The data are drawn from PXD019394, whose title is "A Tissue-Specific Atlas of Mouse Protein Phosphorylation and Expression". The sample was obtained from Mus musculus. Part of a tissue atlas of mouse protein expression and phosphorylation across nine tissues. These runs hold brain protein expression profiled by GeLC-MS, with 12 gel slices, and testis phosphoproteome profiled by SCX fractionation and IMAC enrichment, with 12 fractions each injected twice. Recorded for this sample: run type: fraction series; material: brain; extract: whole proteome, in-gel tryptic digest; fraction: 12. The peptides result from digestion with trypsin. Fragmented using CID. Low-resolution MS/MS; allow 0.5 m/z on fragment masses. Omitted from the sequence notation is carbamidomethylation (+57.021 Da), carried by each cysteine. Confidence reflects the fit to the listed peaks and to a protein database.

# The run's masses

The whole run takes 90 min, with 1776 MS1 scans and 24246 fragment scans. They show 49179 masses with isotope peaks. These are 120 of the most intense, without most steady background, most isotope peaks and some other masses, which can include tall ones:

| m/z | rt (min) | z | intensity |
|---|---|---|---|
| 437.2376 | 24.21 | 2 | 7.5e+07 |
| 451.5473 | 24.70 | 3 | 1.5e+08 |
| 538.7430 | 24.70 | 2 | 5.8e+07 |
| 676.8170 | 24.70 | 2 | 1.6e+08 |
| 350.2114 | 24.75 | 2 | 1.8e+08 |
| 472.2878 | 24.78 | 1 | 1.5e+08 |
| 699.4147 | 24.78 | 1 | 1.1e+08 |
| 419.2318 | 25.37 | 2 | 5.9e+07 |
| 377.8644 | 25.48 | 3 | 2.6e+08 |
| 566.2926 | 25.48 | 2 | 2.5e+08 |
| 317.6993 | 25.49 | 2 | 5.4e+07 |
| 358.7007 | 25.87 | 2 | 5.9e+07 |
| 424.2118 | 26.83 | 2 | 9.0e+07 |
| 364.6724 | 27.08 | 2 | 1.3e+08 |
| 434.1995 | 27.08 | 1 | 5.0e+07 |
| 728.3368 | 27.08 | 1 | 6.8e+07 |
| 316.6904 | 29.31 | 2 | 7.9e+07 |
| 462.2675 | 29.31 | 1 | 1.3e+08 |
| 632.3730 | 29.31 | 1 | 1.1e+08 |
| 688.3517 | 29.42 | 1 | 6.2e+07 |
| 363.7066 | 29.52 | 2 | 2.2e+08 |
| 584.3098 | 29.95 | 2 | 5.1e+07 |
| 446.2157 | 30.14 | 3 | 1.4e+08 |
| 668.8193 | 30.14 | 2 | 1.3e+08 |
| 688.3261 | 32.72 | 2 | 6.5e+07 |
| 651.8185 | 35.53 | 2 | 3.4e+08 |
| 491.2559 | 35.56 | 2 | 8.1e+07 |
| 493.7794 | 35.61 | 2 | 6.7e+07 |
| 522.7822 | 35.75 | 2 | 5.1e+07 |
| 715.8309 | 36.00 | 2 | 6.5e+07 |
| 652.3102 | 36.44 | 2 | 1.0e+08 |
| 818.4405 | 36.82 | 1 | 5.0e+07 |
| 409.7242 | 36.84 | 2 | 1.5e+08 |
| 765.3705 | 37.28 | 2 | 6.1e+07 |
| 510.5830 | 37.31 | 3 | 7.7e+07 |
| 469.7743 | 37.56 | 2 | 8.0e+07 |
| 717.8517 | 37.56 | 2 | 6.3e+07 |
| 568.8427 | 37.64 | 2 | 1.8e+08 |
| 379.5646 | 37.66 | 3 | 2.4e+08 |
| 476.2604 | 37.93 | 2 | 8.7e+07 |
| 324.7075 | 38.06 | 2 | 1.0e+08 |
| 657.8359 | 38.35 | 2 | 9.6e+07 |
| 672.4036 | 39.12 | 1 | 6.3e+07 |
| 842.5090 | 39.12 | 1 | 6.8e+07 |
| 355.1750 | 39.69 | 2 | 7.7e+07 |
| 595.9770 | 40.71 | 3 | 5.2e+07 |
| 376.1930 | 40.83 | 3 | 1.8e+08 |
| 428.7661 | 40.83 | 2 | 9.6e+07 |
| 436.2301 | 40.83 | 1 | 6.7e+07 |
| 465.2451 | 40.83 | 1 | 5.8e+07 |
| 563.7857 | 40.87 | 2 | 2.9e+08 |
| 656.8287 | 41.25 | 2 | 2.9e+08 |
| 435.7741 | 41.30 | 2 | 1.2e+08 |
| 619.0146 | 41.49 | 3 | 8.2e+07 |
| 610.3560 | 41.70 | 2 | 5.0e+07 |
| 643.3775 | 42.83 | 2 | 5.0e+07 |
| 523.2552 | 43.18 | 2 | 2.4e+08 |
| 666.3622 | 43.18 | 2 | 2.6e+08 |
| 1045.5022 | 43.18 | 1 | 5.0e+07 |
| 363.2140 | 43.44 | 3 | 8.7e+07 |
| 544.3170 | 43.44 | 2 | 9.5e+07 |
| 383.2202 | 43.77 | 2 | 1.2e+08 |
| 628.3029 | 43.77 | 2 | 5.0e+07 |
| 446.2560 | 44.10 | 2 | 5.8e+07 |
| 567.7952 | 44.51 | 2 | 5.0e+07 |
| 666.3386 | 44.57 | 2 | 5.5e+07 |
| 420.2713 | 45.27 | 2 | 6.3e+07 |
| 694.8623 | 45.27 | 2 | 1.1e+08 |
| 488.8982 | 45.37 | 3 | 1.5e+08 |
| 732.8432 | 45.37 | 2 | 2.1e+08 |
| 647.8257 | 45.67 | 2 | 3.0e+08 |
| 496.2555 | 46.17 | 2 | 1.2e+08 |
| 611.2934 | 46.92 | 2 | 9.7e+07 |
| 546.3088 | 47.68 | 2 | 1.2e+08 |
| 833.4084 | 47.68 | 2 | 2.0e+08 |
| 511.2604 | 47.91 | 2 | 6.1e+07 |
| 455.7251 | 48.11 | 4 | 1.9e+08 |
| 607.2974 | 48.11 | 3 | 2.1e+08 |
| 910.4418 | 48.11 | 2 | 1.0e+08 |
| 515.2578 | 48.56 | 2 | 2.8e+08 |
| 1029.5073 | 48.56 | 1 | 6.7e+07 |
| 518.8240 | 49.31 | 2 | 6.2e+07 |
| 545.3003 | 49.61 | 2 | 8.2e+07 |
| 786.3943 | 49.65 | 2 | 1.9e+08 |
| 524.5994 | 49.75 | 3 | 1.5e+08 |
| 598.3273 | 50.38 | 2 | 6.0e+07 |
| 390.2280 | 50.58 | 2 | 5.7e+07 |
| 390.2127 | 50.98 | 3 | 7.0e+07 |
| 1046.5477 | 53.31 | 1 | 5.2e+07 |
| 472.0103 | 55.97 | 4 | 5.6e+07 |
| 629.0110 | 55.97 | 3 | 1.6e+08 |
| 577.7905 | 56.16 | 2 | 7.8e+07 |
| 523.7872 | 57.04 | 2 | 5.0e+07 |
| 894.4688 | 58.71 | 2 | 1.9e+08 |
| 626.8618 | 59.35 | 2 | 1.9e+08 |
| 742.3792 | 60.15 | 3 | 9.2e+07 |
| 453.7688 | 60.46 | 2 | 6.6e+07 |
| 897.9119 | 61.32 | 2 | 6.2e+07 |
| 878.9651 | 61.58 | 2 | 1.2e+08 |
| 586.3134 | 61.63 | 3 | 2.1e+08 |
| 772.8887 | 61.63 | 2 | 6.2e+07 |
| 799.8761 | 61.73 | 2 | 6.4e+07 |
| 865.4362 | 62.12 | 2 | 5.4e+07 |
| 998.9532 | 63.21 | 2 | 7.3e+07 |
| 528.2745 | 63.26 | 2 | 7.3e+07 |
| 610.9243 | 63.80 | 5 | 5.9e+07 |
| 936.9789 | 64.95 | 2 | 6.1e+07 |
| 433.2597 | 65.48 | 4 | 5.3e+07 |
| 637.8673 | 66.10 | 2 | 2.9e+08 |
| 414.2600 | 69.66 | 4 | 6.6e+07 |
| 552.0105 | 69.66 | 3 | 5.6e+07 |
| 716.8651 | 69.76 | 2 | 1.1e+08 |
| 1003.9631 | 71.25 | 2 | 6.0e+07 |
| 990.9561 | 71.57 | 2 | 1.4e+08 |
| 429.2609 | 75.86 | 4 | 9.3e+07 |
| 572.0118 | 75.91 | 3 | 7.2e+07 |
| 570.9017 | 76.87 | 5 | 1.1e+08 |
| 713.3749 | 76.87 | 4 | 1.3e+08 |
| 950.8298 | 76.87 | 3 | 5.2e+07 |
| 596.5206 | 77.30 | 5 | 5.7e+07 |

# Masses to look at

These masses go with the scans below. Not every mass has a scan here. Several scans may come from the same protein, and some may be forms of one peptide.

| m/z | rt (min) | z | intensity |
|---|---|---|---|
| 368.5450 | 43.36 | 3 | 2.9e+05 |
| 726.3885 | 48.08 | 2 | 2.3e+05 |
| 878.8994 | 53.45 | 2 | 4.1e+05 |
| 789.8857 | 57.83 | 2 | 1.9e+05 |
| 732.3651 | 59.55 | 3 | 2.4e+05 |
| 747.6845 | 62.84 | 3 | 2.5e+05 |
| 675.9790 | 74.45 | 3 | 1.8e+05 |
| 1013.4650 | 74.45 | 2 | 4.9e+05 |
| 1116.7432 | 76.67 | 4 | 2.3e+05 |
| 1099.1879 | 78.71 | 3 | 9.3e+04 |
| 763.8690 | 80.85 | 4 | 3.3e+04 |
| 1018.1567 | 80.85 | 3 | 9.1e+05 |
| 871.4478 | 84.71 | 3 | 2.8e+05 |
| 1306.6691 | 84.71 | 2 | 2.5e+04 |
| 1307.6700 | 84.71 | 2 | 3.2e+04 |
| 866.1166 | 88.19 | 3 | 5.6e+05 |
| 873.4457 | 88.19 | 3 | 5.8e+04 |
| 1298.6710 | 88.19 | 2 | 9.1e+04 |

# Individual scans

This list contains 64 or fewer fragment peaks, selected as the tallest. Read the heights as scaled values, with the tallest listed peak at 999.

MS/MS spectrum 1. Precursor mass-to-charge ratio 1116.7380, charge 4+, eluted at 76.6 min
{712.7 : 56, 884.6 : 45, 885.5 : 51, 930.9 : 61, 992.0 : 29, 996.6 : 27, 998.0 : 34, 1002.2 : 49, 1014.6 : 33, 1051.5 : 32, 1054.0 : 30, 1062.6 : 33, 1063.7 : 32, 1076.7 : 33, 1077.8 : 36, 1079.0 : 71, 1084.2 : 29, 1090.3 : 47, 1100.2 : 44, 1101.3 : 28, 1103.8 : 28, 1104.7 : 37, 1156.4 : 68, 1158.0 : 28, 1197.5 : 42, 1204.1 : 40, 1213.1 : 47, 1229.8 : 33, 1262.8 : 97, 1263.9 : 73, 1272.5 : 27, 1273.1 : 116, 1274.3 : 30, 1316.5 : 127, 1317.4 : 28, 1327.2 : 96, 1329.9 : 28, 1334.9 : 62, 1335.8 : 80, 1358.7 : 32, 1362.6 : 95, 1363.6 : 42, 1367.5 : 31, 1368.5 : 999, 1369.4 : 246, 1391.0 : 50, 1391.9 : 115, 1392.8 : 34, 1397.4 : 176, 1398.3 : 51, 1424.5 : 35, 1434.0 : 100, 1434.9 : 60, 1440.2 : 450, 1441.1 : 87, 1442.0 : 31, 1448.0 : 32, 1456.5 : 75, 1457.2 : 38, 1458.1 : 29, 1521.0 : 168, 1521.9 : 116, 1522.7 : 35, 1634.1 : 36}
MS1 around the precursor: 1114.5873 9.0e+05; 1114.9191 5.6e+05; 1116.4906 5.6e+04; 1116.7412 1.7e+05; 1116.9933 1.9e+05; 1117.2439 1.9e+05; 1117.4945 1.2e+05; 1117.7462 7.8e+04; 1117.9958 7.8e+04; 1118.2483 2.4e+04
Best candidate: SFRPLLGLPDADDDAFEEYSADVEEEEPEADHPQMGVSQQ selected as M+1 (35%); SFRPLLGLPDADDDAFEEYSADVEEEEPEADHPQMGVSQQ[Deamidated] (15%); SFRPLLGLPDADDDAFEEYSADVEEEEPEADHPQMGVSQ[Deamidated]Q (10%); SFRPLLGLPDADDDAFEEYSADVEEEEPEADHPQ[Deamidated]MGVSQQ (10%)
What each peak is for the first candidate: 1397.4 [b38+++ or b13], 1521.0 [b27++], 1391.9 [b25++], 1434.0 [b39-H2O+++ or b39-NH3+++], 1262.8 [b23++], 1327.2 [b24++], 1213.1 [b22++], 884.6 [b8], 1197.5 [y11]

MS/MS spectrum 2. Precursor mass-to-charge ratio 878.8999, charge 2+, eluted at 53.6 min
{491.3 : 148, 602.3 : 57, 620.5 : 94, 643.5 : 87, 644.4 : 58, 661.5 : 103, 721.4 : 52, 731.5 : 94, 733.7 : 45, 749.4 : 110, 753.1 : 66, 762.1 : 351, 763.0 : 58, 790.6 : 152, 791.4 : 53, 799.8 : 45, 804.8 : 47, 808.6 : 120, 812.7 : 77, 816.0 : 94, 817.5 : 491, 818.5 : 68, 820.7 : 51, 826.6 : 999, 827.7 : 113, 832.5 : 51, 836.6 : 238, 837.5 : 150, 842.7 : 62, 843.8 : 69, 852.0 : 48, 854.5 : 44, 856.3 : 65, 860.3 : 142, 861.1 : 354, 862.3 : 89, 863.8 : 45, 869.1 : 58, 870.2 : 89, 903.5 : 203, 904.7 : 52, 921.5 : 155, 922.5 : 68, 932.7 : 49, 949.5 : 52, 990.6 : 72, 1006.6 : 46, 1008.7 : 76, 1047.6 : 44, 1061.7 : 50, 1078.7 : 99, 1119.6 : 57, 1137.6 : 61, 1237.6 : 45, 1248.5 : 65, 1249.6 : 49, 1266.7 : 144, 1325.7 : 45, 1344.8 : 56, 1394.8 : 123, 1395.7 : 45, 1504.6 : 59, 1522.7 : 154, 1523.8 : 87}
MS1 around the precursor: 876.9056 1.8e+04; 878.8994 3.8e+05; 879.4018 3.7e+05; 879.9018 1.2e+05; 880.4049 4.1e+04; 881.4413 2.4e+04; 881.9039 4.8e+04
Best candidate: EWVTYEISEEKQES (99%)
What each peak is: 826.6 [b13++], 817.5 [b13-H2O++], 762.1 [b12++], 836.6 [y7], 903.5 [b7-H2O], 921.5 [b7], 1522.7 [b12], 790.6 [b6-H2O], 837.5 [y7 isotope], 491.3 [y4], 1266.7 [b10], 1394.8 [b11], 808.6 [b6], 749.4 [y6], 661.5 [b5-H2O], 1078.7 [y9], 731.5 [y6-H2O], 620.5 [y5], 870.2 [precursor-H2O++], 1523.8 [b12 isotope], 1008.7 [b8], 990.6 [b8-H2O], 922.5 [b7 isotope], 1248.5 [b10-H2O], 1137.6 [b9], 1119.6 [b9-H2O], 791.4 [b6-H2O isotope], 904.7 [b7-H2O isotope], 949.5 [y8], 1061.7 [y9-NH3], 932.7 [y8-NH3], 1249.6 [b10-H2O isotope], 1325.7 [y11-NH3], 1395.7 [b11 isotope]

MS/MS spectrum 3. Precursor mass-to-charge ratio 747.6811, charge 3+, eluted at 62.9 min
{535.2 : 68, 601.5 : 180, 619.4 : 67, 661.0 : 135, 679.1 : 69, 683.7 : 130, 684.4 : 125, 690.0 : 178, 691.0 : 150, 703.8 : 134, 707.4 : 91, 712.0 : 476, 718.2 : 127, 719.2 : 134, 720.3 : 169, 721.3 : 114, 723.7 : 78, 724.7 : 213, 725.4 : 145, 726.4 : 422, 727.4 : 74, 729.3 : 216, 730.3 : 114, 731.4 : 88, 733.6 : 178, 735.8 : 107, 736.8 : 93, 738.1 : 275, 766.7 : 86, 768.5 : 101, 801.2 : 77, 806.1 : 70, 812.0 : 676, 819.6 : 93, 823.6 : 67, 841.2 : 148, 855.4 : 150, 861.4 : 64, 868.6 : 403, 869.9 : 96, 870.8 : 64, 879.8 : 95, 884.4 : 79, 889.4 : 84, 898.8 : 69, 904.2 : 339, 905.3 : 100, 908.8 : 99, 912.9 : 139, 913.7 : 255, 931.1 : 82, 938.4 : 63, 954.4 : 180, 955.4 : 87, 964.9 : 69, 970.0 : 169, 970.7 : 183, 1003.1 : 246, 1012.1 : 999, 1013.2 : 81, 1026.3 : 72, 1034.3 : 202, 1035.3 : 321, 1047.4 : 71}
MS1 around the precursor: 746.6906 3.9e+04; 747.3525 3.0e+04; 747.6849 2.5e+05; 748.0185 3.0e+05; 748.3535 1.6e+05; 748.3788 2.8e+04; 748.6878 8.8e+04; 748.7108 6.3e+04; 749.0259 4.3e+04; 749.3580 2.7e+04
Best candidate: AM[Oxidation]DTAISLGFNSAQHYAGGWK (90%)
What each peak is: 1012.1 [y19++], 812.0 [y15++], 712.0 [y13++], 868.6 [y16++], 904.2 [y17++], 954.4 [y18++], 768.5 [y14++], 619.4 [b6]

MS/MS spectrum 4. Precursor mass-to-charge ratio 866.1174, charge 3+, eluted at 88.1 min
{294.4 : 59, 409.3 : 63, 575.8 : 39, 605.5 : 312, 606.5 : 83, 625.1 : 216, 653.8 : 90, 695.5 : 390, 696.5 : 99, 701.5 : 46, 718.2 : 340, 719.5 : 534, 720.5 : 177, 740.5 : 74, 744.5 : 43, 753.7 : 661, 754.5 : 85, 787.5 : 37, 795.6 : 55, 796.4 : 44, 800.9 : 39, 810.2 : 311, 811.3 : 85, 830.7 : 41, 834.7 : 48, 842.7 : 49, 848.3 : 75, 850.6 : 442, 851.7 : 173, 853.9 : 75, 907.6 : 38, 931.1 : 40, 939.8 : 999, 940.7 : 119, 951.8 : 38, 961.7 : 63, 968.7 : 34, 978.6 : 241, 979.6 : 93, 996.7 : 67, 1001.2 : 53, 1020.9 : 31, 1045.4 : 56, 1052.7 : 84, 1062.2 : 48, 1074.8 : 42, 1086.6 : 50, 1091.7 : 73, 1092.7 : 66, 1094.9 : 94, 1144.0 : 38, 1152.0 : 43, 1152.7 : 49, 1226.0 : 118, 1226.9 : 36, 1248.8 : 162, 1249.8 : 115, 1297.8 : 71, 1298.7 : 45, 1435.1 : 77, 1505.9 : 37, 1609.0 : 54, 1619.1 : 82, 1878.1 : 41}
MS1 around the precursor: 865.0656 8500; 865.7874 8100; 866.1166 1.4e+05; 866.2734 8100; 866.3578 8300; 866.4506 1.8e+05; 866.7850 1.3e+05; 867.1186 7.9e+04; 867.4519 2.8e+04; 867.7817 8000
Best candidate: IPGSINIPLDEVGEALQMNPVDFK (90%)
What each peak is: 939.8 [b18++], 753.7 [b15++], 719.5 [y6], 850.6 [y7], 695.5 [b7], 718.2 [b14++], 605.5 [y5], 810.2 [b16++], 978.6 [y8], 625.1 [b12++], 720.5 [y6 isotope], 851.7 [y7 isotope], 1248.8 [b12], 1226.0 [b23++], 1249.8 [b12 isotope], 696.5 [b7 isotope], 1094.9 [b21++], 979.6 [y8 isotope], 653.8 [b13++], 606.5 [y5 isotope], 1619.1 [b16], 1091.7 [y9], 996.7 [b19++], 409.3 [y3], 294.4 [y2], 1045.4 [b20++], 701.5 [y6-H2O], 744.5 [b15-H2O++], 1878.1 [b18], 951.8 [y17++], 1505.9 [b15]

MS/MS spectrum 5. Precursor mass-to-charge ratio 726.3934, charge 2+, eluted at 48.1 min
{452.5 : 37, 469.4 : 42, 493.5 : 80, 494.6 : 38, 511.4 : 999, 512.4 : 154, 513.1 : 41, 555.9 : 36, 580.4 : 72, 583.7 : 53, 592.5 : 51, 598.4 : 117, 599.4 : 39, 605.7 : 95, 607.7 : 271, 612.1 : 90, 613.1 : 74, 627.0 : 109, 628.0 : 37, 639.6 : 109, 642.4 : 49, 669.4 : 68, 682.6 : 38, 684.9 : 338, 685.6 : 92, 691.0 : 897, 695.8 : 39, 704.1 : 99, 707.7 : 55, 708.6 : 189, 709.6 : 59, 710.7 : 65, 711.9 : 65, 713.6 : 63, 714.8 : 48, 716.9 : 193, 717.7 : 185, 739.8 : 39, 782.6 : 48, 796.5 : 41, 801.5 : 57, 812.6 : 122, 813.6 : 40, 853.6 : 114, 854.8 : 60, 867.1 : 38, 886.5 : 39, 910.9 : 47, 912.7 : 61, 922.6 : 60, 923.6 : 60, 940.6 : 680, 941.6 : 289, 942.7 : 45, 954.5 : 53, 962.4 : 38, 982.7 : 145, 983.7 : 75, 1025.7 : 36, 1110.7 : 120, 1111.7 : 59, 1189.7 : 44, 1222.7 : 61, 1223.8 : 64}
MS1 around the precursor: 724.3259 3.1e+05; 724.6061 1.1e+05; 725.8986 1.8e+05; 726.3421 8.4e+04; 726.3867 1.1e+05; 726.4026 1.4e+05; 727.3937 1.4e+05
Best candidate: AGIVQEDVQPPGLK selected as M+1 (85%)
What each peak is: 511.4 [y5], 940.6 [b9], 941.6 [b9 isotope], 716.9 [precursor-H2O++], 512.4 [y5 isotope], 982.7 [y9], 812.6 [b8], 1110.7 [y10], 598.4 [b6], 853.6 [y8], 639.6 [y6], 605.7 [y11++], 493.5 [y5-H2O], 983.7 [y9 isotope], 580.4 [b6-H2O], 912.7 [a9], 854.8 [y8 isotope], 923.6 [b9-NH3], 922.6 [b9-H2O], 1111.7 [y10 isotope], 469.4 [b5], 813.6 [b8 isotope], 599.4 [b6 isotope], 452.5 [b5-NH3], 555.9 [y10++]

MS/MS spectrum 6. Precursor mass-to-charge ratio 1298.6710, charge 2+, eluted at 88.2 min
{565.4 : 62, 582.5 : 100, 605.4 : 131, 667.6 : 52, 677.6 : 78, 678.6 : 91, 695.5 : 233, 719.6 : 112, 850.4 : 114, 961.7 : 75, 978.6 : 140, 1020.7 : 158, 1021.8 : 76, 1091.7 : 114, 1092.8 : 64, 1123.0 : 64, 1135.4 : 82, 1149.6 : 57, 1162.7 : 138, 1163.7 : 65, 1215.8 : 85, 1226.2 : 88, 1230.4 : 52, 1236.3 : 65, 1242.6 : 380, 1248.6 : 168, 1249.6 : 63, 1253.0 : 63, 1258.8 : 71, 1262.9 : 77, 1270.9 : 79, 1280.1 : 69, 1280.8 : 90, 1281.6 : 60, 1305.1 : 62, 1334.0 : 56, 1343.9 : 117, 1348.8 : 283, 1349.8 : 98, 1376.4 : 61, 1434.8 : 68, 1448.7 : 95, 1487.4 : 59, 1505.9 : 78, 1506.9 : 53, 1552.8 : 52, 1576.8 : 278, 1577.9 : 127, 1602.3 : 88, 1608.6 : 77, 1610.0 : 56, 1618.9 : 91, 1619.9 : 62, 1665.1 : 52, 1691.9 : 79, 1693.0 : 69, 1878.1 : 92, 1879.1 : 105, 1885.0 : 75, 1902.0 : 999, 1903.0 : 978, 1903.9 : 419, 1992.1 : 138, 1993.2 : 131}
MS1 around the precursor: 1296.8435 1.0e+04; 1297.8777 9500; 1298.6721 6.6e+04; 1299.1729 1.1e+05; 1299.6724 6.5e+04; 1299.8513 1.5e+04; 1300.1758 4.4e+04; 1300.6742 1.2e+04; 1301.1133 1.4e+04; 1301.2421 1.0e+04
Same neutral mass as scan 4, in a different charge state and at about the same time. Recurring here: scan 4's b15, b16, b18, y5, y6, y7, y8 and y9.
Best candidate: IPGSINIPLDEVGEALQMNPVDFK (99%)
What each peak is: 1902.0 [y17], 1903.0 [y17 isotope], 1242.6 [y23++], 1348.8 [y12], 1576.8 [y14], 695.5 [b7], 1248.6 [b12], 1020.7 [b10], 978.6 [y8], 1992.1 [b19], 1162.7 [y10], 605.4 [y5], 1993.2 [b19 isotope], 1577.9 [y14 isotope], 850.4 [y7], 1091.7 [y9], 719.6 [y6], 1879.1 [b18 isotope], 582.5 [b6], 1349.8 [y12 isotope], 1878.1 [b18], 1618.9 [b16], 678.6 [b7-NH3], 1691.9 [y15], 677.6 [b7-H2O], 1505.9 [b15], 1021.8 [b10 isotope], 1885.0 [y17-NH3], 961.7 [y8-NH3], 1693.0 [y15 isotope], 1434.8 [b14], 1163.7 [y10 isotope], 1092.8 [y9 isotope], 1249.6 [b12 isotope], 565.4 [b6-NH3], 1619.9 [b16 isotope], 1149.6 [b11], 1506.9 [b15 isotope], 667.6 [a7]

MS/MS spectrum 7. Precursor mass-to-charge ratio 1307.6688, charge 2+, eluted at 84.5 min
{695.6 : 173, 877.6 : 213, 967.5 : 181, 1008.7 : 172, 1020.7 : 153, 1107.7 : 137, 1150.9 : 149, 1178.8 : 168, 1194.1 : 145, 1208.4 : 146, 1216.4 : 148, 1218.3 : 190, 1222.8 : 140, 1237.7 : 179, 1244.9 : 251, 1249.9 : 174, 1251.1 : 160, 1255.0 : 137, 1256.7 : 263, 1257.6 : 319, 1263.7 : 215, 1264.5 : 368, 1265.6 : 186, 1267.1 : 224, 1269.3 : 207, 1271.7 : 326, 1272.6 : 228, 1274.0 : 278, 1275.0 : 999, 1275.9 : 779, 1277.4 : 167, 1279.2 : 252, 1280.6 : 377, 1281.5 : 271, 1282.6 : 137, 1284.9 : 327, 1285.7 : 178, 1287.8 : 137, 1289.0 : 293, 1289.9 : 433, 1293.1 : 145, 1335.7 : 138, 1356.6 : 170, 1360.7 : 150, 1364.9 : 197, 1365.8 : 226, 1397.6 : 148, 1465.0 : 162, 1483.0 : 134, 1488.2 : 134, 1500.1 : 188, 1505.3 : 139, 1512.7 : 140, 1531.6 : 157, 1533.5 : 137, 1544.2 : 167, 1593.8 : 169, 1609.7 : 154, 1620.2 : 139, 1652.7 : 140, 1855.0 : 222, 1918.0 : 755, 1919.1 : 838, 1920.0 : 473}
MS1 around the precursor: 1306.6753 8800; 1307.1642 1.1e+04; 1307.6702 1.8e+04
Best candidate: IPGSINIPLDEVGEALQM[Oxidation]NPVDFK selected as M+2 (30%); PLSDSSSGFKSLGPACRTAPLAAPAR (15%)
More than one peptide fits the precursor and some of the fragments.
What each peak is for the first candidate: 1919.1 [y17 isotope], 1918.0 [y17], 877.6 [a9], 1364.9 [y12], 695.6 [b7], 1178.8 [y10], 1020.7 [b10], 1107.7 [y9], 1287.8 [b13-H2O]

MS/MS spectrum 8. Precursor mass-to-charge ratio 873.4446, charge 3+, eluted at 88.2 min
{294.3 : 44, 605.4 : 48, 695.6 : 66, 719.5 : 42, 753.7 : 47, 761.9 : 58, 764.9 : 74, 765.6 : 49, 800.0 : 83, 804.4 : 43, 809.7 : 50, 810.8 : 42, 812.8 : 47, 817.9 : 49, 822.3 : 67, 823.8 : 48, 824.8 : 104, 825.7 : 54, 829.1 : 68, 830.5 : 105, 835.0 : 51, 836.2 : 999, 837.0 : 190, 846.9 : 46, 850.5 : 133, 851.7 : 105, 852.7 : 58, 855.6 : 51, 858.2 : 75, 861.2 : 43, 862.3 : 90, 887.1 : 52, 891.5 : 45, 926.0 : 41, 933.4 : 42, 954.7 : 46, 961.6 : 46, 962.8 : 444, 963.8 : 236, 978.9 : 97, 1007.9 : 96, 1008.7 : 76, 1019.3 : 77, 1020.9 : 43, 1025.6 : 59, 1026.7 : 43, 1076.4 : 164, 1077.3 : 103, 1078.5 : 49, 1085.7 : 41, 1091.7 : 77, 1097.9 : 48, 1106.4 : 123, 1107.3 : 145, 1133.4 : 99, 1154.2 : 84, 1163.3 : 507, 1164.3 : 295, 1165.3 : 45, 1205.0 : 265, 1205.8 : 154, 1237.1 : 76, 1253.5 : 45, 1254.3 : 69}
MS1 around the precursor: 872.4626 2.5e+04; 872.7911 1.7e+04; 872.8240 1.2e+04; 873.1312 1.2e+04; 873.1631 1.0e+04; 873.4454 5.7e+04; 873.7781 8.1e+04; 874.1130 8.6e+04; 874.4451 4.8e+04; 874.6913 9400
Relative to scan 4, this peptide measures about 21.98 Da heavier. Shared peaks include that scan's b7, y2, y5, y6, y7 and y9. Shifted by that mass, divided by the ion's charge: that scan's b19++ to 1007.9, y17++ to 962.8.
Best candidate: IPGSINIPLDEVGEALQMNPVDFK and a sodium ion in place of a proton (+21.982 Da), position not fixed by the fragments (90%)
What each peak is: 1163.3 [b22++], 962.8 [y17++], 1205.0 [y22++], 1076.4 [y19++], 850.5 [y7], 1007.9 [b19++], 1154.2 [b22-H2O++], 800.0 [y14++], 1091.7 [y9], 1019.3 [y18++], 695.6 [b7], 605.4 [y5], 961.6 [y8-NH3], 294.3 [y2], 1020.9 [b10], 719.5 [y6]

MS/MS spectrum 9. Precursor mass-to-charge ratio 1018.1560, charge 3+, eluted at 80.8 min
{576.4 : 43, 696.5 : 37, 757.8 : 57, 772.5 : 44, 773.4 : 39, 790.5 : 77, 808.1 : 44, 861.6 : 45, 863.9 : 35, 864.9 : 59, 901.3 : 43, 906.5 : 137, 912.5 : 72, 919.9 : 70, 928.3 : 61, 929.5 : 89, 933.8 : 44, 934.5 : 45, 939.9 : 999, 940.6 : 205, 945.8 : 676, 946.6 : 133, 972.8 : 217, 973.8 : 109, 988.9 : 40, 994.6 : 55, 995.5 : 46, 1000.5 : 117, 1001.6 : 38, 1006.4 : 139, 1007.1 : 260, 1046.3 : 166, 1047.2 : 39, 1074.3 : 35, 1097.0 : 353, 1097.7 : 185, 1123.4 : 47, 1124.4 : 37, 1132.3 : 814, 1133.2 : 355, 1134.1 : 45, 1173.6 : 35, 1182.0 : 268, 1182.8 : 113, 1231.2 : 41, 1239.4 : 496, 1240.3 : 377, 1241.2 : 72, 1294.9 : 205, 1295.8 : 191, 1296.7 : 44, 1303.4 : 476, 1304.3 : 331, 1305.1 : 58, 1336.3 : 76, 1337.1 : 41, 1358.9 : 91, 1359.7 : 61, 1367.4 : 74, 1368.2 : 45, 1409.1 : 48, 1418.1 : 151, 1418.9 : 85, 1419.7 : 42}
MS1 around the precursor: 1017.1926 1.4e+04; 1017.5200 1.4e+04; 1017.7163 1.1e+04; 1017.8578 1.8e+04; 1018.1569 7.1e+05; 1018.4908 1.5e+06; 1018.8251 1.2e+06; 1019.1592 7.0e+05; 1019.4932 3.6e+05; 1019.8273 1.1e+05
Best candidate: AFTQQDVATFSELTGDANPLHLSEDFAK (99%)
What each peak is: 1132.3 [y21++], 945.8 [y26+++], 1239.4 [y23++], 1303.4 [y24++], 1182.0 [y22++], 972.8 [y18++], 1046.3 [y19++], 1418.1 [b26++ or y26++], 1367.4 [y25++], 861.6 [b8], 808.1 [y15++], 576.4 [b5]

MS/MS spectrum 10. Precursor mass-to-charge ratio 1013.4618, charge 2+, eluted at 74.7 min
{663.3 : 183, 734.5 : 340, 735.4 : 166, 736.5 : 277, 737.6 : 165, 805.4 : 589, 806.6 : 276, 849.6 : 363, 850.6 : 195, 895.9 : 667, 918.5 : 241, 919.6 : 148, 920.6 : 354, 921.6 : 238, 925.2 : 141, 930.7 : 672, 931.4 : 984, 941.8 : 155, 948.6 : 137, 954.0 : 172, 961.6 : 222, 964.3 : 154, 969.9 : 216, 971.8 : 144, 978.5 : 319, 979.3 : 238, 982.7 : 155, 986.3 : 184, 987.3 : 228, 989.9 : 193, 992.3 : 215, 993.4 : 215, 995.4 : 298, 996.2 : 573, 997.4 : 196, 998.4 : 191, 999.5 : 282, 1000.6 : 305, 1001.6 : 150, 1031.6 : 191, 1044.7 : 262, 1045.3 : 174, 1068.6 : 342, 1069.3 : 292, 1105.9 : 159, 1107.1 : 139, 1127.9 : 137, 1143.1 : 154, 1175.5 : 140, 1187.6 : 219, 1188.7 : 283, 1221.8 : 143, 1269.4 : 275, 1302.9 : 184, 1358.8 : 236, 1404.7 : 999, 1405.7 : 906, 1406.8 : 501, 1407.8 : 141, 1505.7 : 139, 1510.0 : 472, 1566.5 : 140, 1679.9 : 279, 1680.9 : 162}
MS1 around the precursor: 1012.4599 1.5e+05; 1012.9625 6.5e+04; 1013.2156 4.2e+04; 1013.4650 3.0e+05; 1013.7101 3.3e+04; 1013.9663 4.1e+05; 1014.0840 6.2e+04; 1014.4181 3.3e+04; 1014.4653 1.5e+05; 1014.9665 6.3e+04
Best candidate: WCSSTPFELIAAEETER (99%)
What each peak is: 1404.7 [y12], 1405.7 [y12 isotope], 805.4 [y7], 920.6 [y16++], 734.5 [y6], 995.4 [b8], 1679.9 [y15], 806.6 [y7 isotope], 918.5 [y8], 1031.6 [y9], 663.3 [y5], 735.4 [y6 isotope], 1680.9 [y15 isotope], 919.6 [y8 isotope], 1505.7 [y13]

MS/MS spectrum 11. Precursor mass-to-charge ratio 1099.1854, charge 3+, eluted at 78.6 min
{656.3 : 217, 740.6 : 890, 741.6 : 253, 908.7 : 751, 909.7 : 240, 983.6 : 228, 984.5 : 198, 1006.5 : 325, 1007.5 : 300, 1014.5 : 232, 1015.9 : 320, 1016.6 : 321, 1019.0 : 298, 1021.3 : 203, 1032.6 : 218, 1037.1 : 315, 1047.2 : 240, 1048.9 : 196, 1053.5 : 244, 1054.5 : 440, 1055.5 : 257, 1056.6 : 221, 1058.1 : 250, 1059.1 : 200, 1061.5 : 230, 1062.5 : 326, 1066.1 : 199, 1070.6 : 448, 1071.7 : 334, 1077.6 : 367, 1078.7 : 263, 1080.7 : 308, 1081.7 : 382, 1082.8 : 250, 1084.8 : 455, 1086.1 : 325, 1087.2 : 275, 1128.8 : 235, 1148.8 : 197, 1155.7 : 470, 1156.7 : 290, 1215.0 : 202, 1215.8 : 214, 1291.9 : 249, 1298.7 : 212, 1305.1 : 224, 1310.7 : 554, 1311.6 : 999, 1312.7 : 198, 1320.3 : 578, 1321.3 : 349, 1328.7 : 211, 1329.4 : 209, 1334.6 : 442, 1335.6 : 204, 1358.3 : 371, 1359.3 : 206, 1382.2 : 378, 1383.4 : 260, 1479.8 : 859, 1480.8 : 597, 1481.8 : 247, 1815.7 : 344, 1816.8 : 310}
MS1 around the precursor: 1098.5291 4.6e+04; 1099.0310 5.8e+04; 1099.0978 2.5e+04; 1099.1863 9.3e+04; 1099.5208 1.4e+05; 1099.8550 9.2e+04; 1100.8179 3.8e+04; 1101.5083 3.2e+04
Best candidate: LEHEFPGCLDICGEGTPQVTGFFEVTVAGK selected as M+1 (60%)
What each peak is: 1311.6 [b11], 740.6 [y14++], 1479.8 [y14], 908.7 [b16++], 1480.8 [y14 isotope], 1320.3 [y25++], 1155.7 [y11], 1070.6 [b19++], 1054.5 [y10], 1815.7 [b16], 1816.8 [b16 isotope], 1156.7 [y11 isotope], 1055.5 [y10 isotope], 1061.5 [b19-H2O++ or y29+++], 983.6 [y19-H2O++], 656.3 [b5], 1021.3 [b18++], 1312.7 [b11 isotope], 1048.9 [y20++]

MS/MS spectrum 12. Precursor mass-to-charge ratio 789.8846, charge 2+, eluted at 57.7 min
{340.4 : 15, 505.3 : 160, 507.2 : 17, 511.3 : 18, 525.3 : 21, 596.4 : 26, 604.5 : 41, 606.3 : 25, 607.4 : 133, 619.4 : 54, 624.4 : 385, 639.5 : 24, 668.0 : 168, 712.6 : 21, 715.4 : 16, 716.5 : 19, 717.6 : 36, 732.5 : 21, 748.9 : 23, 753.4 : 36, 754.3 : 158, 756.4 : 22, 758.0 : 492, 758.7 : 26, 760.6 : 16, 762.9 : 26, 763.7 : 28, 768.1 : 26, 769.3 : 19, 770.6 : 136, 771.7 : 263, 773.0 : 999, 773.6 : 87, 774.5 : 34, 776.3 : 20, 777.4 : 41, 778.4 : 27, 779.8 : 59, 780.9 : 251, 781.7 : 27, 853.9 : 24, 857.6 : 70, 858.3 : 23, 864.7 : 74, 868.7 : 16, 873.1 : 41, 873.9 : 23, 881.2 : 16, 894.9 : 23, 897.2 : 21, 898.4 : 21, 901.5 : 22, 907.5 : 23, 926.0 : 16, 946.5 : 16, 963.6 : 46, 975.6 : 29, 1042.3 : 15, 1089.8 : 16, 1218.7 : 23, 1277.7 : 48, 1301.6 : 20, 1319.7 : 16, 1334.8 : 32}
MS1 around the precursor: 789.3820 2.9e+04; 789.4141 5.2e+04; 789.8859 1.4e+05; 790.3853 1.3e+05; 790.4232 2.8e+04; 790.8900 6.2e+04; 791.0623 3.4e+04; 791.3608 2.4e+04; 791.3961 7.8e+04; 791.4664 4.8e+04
Best candidate: M[Oxidation]PGPGCVFLSQEIK (90%)
What each peak is: 780.9 [precursor-H2O++], 668.0 [y12++], 864.7 [y7], 963.6 [y8], 604.5 [y5], 717.6 [y6], 1334.8 [y12], 975.6 [b9], 639.5 [y11++], 1301.6 [b12-H2O], 715.4 [b7]

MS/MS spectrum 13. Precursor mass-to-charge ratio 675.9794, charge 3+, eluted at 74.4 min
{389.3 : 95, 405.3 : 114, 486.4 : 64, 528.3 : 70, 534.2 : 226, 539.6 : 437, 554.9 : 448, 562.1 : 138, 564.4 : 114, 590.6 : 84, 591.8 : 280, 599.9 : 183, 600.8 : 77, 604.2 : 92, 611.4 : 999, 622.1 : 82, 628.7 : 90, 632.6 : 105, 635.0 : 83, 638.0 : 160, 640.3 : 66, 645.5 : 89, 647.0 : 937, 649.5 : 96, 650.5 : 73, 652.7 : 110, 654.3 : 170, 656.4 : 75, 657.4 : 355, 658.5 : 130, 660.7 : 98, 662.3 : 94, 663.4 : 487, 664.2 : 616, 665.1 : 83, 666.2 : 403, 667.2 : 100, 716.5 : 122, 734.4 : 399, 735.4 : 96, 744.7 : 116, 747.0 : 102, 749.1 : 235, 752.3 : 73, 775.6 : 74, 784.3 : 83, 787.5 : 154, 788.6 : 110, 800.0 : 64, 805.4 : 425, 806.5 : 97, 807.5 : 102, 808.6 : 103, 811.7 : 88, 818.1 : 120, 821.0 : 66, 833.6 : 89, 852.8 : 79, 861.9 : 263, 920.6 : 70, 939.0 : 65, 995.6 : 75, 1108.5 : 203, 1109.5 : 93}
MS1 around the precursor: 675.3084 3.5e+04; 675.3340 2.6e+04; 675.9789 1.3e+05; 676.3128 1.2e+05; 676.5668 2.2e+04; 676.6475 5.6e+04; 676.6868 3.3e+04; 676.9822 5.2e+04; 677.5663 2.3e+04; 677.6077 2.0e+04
Same neutral mass as scan 10, at another charge and at about the same time. Shared peaks include scan 10's b8, y5, y6, y7 and y16++.
Best candidate: WCSSTPFELIAAEETER (99%)
What each peak is: 611.4 [b10++], 647.0 [b11++], 663.4 [y5], 554.9 [b9++], 805.4 [y7], 734.4 [y6], 861.9 [b15++], 534.2 [y4], 1108.5 [b9], 654.3 [y11++], 638.0 [b11-H2O++], 405.3 [y3], 747.0 [b13++], 806.5 [y7 isotope], 735.4 [y6 isotope], 1109.5 [b9 isotope], 811.7 [b14++], 995.6 [b8], 920.6 [y16++]

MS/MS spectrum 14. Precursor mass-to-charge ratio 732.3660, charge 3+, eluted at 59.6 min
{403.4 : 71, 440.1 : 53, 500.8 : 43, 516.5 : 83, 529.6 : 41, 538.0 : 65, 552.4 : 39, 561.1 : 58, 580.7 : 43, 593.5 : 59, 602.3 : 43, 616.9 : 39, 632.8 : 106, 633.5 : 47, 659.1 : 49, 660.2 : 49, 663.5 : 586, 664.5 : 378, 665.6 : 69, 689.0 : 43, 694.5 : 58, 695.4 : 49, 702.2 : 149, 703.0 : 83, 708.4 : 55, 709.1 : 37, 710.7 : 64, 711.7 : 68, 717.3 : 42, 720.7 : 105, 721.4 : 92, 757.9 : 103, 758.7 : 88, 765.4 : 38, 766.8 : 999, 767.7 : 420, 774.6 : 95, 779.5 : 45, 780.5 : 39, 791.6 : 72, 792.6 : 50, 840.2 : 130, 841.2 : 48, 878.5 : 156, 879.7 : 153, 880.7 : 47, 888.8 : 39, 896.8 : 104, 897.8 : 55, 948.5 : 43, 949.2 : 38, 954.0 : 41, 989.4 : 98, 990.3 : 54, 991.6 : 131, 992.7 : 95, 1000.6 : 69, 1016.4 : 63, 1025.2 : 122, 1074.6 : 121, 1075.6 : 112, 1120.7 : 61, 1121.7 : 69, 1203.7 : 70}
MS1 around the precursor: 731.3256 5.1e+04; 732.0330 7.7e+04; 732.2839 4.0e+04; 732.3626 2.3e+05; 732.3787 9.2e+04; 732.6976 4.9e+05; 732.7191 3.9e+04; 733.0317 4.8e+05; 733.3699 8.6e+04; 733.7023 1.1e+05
Best candidate: TADFVNQSVLQISSQDVESK (85%)
What each peak is: 1025.2 [b19++], 774.6 [y14++], 516.5 [b5-H2O], 1203.7 [b11], 710.7 [y13++], 1120.7 [y10], 561.1 [y10++]

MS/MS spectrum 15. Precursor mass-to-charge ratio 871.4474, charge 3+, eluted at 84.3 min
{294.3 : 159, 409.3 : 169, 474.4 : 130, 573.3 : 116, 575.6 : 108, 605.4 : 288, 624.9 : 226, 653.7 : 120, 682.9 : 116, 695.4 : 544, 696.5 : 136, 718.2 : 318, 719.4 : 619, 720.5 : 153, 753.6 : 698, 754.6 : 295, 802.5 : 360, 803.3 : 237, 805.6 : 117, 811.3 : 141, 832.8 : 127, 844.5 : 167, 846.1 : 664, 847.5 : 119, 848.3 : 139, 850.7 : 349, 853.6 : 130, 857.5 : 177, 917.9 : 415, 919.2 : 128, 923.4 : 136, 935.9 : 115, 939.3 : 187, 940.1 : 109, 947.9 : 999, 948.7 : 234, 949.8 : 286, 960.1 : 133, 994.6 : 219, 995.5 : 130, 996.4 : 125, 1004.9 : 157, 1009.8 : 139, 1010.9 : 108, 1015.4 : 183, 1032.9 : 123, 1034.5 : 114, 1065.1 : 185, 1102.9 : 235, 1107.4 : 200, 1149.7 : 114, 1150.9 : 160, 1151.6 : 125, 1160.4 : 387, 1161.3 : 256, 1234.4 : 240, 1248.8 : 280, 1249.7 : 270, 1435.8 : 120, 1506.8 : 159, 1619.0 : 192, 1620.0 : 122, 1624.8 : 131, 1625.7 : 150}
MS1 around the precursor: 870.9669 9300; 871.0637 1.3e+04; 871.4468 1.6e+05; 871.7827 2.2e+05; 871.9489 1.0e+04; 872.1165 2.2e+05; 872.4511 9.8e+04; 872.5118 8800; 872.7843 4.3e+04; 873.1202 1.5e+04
Relative to scan 4, this peptide measures about 15.99 Da heavier. The peaks in common include scan 4's b13++, b14++, b15++, b16, y2, y3, y5 and y6. Shifted by that mass, divided by the ion's charge: that scan's b18++ to 947.9, b19++ to 1004.9, b21++ to 1102.9, y8 to 994.6.
Best candidate: IPGSINIPLDEVGEALQM[Oxidation]NPVDFK (90%)
What each peak is: 947.9 [b18++], 753.6 [b15++], 719.4 [y6], 695.4 [b7], 1160.4 [b22++], 718.2 [b14++], 605.4 [y5], 1248.8 [b12], 1249.7 [b12 isotope], 1102.9 [b21++], 624.9 [b12++], 994.6 [y8], 1619.0 [b16], 409.3 [y3], 294.3 [y2], 1004.9 [b19++], 720.5 [y6 isotope], 696.5 [b7 isotope], 995.5 [y8 isotope], 1620.0 [b16 isotope], 653.7 [b13++], 682.9 [y12++], 1149.7 [b11]

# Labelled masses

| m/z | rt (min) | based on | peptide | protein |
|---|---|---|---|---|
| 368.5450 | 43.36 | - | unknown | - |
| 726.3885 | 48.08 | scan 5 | AGIVQEDVQPPGLK selected as M+1 | Smim20 |
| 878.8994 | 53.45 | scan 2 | EWVTYEISEEKQES | Tstd3 |
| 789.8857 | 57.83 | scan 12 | M[Oxidation]PGPGCVFLSQEIK | Rpp14 |
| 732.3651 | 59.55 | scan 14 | TADFVNQSVLQISSQDVESK | Syne1 |
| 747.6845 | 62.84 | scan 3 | AM[Oxidation]DTAISLGFNSAQHYAGGWK | Tstd3 |
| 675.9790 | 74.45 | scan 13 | WCSSTPFELIAAEETER | Mturn |
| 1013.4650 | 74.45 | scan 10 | WCSSTPFELIAAEETER | Mturn |
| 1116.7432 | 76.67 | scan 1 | SFRPLLGLPDADDDAFEEYSADVEEEEPEADHPQMGVSQQ selected as M+1 (only a guess) | Mturn, if the peptide is right |
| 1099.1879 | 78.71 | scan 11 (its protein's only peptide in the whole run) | LEHEFPGCLDICGEGTPQVTGFFEVTVAGK selected as M+1 (uncertain) | Selenow, if the peptide is right (rests on one peptide) |
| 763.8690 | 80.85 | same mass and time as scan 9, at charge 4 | AFTQQDVATFSELTGDANPLHLSEDFAK | Rpp14 |
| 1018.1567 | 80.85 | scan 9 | AFTQQDVATFSELTGDANPLHLSEDFAK | Rpp14 |
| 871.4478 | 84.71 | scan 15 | IPGSINIPLDEVGEALQM[Oxidation]NPVDFK | Tstd3 |
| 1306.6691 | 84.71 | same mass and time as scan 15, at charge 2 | IPGSINIPLDEVGEALQM[Oxidation]NPVDFK | Tstd3 |
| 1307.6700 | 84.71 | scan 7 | IPGSINIPLDEVGEALQM[Oxidation]NPVDFK selected as M+2 (only a guess) | Tstd3, if the peptide is right |
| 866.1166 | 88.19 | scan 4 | IPGSINIPLDEVGEALQMNPVDFK | Tstd3 |
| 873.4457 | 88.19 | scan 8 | IPGSINIPLDEVGEALQMNPVDFK plus a sodium ion in place of a proton (+21.982 Da), site not determined | Tstd3 |
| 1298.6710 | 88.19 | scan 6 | IPGSINIPLDEVGEALQMNPVDFK | Tstd3 |

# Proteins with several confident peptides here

- Scans 2, 3, 4, 6, 8 and 15: 3 peptides of Thiosulfate sulfurtransferase/rhodanese-like domain-containing protein 3 (Tstd3, Q9D0B5). These scans cover residues 73-96 and 123-157 of its 157 residues. Scan 7 may belong here too.
- Scans 9 and 12: 2 peptides of Hydroxyacyl-thioester dehydratase type 2 (Rpp14, J3QMX0). These scans cover residues 37-64 and 90-103 of its 158 residues.